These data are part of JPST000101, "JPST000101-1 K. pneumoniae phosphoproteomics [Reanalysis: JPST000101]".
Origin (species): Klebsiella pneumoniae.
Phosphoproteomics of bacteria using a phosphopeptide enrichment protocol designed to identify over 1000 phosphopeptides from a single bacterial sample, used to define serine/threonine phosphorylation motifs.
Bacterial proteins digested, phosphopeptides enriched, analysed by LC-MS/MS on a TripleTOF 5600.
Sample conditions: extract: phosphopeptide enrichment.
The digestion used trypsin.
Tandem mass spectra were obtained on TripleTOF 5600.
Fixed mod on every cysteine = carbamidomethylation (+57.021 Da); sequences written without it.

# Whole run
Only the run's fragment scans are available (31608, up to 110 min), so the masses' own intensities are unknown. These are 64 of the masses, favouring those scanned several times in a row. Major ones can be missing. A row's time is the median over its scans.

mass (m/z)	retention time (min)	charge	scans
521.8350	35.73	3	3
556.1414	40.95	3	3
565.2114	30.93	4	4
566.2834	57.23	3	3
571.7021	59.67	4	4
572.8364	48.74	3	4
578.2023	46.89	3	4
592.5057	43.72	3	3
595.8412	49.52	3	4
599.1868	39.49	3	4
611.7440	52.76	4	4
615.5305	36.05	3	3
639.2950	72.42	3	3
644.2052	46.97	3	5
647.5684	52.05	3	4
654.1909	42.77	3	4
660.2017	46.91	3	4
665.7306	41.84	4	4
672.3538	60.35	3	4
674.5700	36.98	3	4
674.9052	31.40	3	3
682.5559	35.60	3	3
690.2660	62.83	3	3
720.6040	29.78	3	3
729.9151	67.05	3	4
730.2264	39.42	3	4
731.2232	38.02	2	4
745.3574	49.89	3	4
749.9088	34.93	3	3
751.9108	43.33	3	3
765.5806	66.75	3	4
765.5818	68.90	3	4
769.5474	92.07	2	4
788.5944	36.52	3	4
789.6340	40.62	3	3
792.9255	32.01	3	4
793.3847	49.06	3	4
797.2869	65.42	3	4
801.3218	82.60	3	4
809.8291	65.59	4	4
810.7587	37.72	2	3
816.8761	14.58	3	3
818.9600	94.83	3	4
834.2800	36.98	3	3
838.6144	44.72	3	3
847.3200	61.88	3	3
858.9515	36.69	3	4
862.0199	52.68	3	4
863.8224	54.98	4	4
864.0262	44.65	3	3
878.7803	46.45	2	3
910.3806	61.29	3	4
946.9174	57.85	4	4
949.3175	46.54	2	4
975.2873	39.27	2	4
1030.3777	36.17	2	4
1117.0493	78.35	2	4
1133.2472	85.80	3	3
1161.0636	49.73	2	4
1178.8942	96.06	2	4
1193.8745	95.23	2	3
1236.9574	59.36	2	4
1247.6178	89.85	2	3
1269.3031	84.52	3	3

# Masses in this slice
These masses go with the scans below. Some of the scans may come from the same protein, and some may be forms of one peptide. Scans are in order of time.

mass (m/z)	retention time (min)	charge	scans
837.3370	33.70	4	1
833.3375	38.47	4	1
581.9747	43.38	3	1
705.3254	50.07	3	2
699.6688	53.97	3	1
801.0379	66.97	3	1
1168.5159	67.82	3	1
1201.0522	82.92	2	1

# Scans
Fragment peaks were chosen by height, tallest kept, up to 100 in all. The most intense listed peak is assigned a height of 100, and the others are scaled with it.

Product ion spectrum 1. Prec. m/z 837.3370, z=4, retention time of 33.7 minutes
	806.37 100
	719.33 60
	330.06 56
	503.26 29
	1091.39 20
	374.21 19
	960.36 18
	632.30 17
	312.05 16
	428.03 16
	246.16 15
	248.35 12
Candidates, best first:
  NASNDQSGEGMLGAGTGM[Oxidation]DANGNGGNM[Oxidation]SSEEQAR - tentative
  NASNDQSGEGM[Oxidation]LGAGTGM[Oxidation]DANGNGGNMSSEEQAR - doubtful
  NASNDQSGEGM[Oxidation]LGAGTGMDANGNGGNM[Oxidation]SSEEQAR - doubtful
Source protein: Peptidoglycan-associated lipoprotein (pal, W9BFA7), if the peptide is right
Assignments, assuming the first: 246.16 y2, 374.21 y3, 503.26 y4, 632.30 y5, 719.33 y6, 806.37 y7, 960.36 b10, 1091.39 b11

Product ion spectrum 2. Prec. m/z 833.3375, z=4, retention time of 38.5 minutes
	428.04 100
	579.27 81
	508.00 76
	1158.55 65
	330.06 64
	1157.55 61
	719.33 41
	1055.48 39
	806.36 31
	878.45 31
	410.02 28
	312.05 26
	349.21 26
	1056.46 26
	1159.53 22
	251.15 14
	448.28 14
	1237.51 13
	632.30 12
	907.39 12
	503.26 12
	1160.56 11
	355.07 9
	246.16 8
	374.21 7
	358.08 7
Candidates, best first:
  NASNDQSGEGMLGAGTGMDANGNGGNM[Oxidation]SSEEQAR - doubtful
  NASNDQSGEGM[Oxidation]LGAGTGMDANGNGGNMSSEEQAR - doubtful
  NASNDQSGEGMLGAGTGM[Oxidation]DANGNGGNMSSEEQAR - doubtful
Source protein: Peptidoglycan-associated lipoprotein (pal, W9BFA7), if the peptide is right
Assignments, assuming the first: 246.16 y2, 374.21 y3, 503.26 y4, 632.30 y5, 719.33 y6, 806.36 y7

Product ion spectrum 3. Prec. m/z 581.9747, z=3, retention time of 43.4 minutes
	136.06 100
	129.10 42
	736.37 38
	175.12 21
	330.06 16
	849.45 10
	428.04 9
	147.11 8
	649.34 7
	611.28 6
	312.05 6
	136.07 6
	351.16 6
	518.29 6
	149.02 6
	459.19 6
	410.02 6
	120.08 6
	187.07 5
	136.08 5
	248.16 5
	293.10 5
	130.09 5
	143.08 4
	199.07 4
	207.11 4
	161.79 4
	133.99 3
Candidates, best first:
  KIPEQNNALSMELTR - fairly confident
Source protein: DUF1471 domain-containing protein (DW286_20600, A0A332K0C0)
Assignments: 175.12 y1, 518.29 y4, 649.34 y5, 736.37 y6, 849.45 y7

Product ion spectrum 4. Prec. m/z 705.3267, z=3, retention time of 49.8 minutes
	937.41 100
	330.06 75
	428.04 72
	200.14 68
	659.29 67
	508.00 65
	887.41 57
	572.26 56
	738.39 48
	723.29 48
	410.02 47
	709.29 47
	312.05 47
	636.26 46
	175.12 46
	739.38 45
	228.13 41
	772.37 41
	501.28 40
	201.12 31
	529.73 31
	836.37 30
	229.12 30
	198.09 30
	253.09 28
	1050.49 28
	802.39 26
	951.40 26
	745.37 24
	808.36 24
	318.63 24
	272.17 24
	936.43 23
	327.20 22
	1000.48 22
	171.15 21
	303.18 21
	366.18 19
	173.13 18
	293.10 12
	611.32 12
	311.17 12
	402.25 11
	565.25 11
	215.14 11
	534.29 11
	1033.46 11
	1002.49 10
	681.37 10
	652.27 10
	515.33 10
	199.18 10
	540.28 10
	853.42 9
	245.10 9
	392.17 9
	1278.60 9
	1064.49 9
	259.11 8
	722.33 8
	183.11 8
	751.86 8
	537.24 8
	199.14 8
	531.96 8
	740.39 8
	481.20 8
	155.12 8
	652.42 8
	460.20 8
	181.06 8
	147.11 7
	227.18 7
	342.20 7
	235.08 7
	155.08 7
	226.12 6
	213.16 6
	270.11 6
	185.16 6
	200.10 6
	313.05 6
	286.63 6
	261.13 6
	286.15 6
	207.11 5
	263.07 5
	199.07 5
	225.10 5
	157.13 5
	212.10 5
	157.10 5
Candidates, best first:
  DHLNGN[Deamidated]GVEIIDISPM[Oxidation]GCR - tentative
  DHLN[Deamidated]GNGVEIIDISPM[Oxidation]GCR - tentative
Source protein: S-ribosylhomocysteine lyase (luxS, A0A378ACB2)
Assignments, assuming the first: 175.12 y1, 225.10 a2, 235.08 b2-H2O, 253.09 b2, 270.11 y4++, 286.63 y5-CH4SO++, 318.63 y5++, 342.20 int. VEI, 366.18 b3, 392.17 y3, 460.20 b9-H2O++, 537.24 b5, 572.26 y5-CH4SO, 636.26 y5, 652.27 b6, 659.29 y6-CH4SO, 709.29 b7, 723.29 y6, 772.37 y7-CH4SO, 808.36 b8, 836.37 y7, 887.41 y8-CH4SO, 937.41 b9, 951.40 y8, 1033.46 b10-NH3, 1050.49 b10, 1064.49 y9, 1278.60 b12

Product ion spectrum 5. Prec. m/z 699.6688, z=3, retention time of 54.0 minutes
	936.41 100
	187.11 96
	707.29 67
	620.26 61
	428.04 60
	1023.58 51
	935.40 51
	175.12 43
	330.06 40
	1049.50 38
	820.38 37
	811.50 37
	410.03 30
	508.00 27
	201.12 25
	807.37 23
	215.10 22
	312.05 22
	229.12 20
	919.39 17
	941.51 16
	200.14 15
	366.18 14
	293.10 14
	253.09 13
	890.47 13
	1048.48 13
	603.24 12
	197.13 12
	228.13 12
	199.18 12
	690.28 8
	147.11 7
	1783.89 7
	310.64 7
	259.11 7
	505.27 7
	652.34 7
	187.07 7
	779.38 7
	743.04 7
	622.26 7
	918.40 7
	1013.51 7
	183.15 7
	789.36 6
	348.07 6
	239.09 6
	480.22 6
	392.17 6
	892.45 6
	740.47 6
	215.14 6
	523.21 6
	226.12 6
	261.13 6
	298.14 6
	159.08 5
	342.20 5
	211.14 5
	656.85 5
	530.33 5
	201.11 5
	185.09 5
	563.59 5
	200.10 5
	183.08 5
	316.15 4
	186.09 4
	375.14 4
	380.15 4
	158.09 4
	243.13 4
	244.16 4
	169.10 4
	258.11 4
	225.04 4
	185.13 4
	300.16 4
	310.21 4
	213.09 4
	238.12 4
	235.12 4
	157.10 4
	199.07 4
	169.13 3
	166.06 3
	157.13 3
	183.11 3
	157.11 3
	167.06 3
Candidates, best first:
  DHLNGNGVEIIDISPMGCR - confident
Source protein: S-ribosylhomocysteine lyase (luxS, A0A378ACB2)
Assignments: 157.10 int. GV, 157.11 y1-H2O, 158.09 y1-NH3, 175.12 y1, 183.11 int. IS-H2O, 185.09 int. SP, 200.14 int. LN-CO, 201.12 int. IS, 215.14 int. EI-CO, 228.13 int. LN, 229.12 int. VE, 243.13 int. EI, 253.09 b2, 310.64 y5++, 342.20 int. VEI, 366.18 b3, 375.14 y3-NH3, 392.17 y3, 480.22 b4, 523.21 y4, 603.24 y5-NH3, 620.26 y5, 690.28 b7-H2O, 707.29 y6, 779.38 b15-NH3++, 789.36 b8-H2O, 807.37 b8, 820.38 y7, 918.40 b9-H2O, 919.39 b9-NH3, 935.40 y8, 936.41 b9, 1048.48 y9, 1049.50 b10

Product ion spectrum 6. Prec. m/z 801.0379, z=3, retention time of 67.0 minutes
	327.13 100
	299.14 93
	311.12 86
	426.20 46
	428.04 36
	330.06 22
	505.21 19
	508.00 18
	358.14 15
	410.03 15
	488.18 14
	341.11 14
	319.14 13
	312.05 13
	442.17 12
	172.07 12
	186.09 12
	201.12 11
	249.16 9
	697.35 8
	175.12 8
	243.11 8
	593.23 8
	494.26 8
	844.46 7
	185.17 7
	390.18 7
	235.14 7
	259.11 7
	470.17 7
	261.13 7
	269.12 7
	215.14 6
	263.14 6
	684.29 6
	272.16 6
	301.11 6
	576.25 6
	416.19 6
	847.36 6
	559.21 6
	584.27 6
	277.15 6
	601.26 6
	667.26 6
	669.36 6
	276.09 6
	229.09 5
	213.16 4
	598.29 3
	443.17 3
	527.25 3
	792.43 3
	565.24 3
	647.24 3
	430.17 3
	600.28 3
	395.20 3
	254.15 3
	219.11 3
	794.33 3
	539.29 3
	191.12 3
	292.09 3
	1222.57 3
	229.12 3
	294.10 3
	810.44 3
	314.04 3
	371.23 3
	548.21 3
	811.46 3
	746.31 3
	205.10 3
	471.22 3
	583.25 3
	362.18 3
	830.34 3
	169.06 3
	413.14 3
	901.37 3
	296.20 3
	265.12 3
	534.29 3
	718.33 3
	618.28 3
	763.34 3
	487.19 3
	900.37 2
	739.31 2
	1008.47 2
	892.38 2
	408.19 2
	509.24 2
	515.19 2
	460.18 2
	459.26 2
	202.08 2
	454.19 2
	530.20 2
Candidates, best first:
  YYVITGLSNNNYAFGNADIYE - fairly confident
Source protein: DUF1471 domain-containing protein (DW286_20600, A0A332K0C0)
Assignments: 243.11 int. GNA, 254.15 int. ITG-H2O, 272.16 int. ITG, 299.14 a2, 301.11 int. NAD, 311.12 y2, 319.14 int. FGN, 327.13 b2, 358.14 int. GNAD, 371.23 int. VITG, 390.18 int. AFGN, 408.19 b3-H2O, 426.20 b3, 430.17 int. SNNN, 539.29 b4, 669.36 a6, 697.35 b6, 792.43 b7-H2O, 810.44 b7, 1222.57 b11-NH3

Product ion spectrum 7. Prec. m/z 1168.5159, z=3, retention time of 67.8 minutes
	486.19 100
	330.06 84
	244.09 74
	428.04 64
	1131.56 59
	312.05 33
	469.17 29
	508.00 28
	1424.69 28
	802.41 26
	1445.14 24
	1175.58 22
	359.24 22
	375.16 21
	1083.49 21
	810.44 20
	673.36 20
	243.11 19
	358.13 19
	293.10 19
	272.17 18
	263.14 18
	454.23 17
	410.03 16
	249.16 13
Candidates, best first:
  DQNQIPELNVYQCGTY[Phospho]TMHSLEEAQDIAR - doubtful
  DQNQIPELNVY[Phospho]QCGTYTMHSLEEAQDIAR - doubtful
  DQNQIPELNVYQCGTYT[Phospho]MHSLEEAQDIAR - doubtful
  DQNQIPELNVYQCGT[Phospho]YTMHSLEEAQDIAR - doubtful
Source protein: S-ribosylhomocysteine lyase (luxS, A0A378ACB2)
Assignments, assuming the first: 243.11 int. QN, 244.09 b2, 263.14 int. VY, 358.13 b3, 359.24 y3, 454.23 int. PELN, 469.17 b4-NH3, 486.19 b4, 673.36 y6, 802.41 y7, 1131.56 y10, 1424.69 b12-H2O

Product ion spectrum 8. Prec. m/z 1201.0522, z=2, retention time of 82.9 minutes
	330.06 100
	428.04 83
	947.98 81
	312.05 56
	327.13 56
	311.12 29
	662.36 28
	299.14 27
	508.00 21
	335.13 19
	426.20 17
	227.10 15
Same neutral mass as scan 6, at another charge, but 16 min later. The peaks in common include scan 6's b2, b3 and y2.
Candidates, best first:
  YYVITGLSNNNYAFGNADIYE - tentative
Source protein: DUF1471 domain-containing protein (DW286_20600, A0A332K0C0), if the peptide is right
Assignments: 299.14 a2, 311.12 y2, 327.13 b2, 426.20 b3

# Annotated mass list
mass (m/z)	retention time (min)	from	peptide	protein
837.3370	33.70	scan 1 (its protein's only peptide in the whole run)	NASNDQSGEGMLGAGTGM[Oxidation]DANGNGGNM[Oxidation]SSEEQAR (only a guess)	pal, if the peptide is right (rests on one peptide)
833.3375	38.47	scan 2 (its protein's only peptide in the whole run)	NASNDQSGEGMLGAGTGMDANGNGGNM[Oxidation]SSEEQAR (only a guess)	pal, if the peptide is right (rests on one peptide)
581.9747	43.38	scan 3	KIPEQNNALSMELTR	DUF1471 domain-containing protein (A0A332K0C0)
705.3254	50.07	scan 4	DHLNGN[Deamidated]GVEIIDISPM[Oxidation]GCR (site uncertain)	luxS
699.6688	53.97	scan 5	DHLNGNGVEIIDISPMGCR	luxS
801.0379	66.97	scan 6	YYVITGLSNNNYAFGNADIYE	DUF1471 domain-containing protein (A0A332K0C0)
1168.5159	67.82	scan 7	DQNQIPELNVYQCGTY[Phospho]TMHSLEEAQDIAR (site uncertain)	luxS
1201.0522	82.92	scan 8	YYVITGLSNNNYAFGNADIYE (uncertain)	DUF1471 domain-containing protein (A0A332K0C0), if the peptide is right

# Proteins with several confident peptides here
- Scans 3 and 6: 2 peptides of DUF1471 domain-containing protein (DW286_20600, A0A332K0C0). These scans cover residues 228-242 and 286-306 of its 306 residues. Scan 8 may belong here too.
- Scans 4, 5 and 7: 2 peptides of S-ribosylhomocysteine lyase (luxS, A0A378ACB2). These scans cover residues 66-84 and 116-144 of its 444 residues.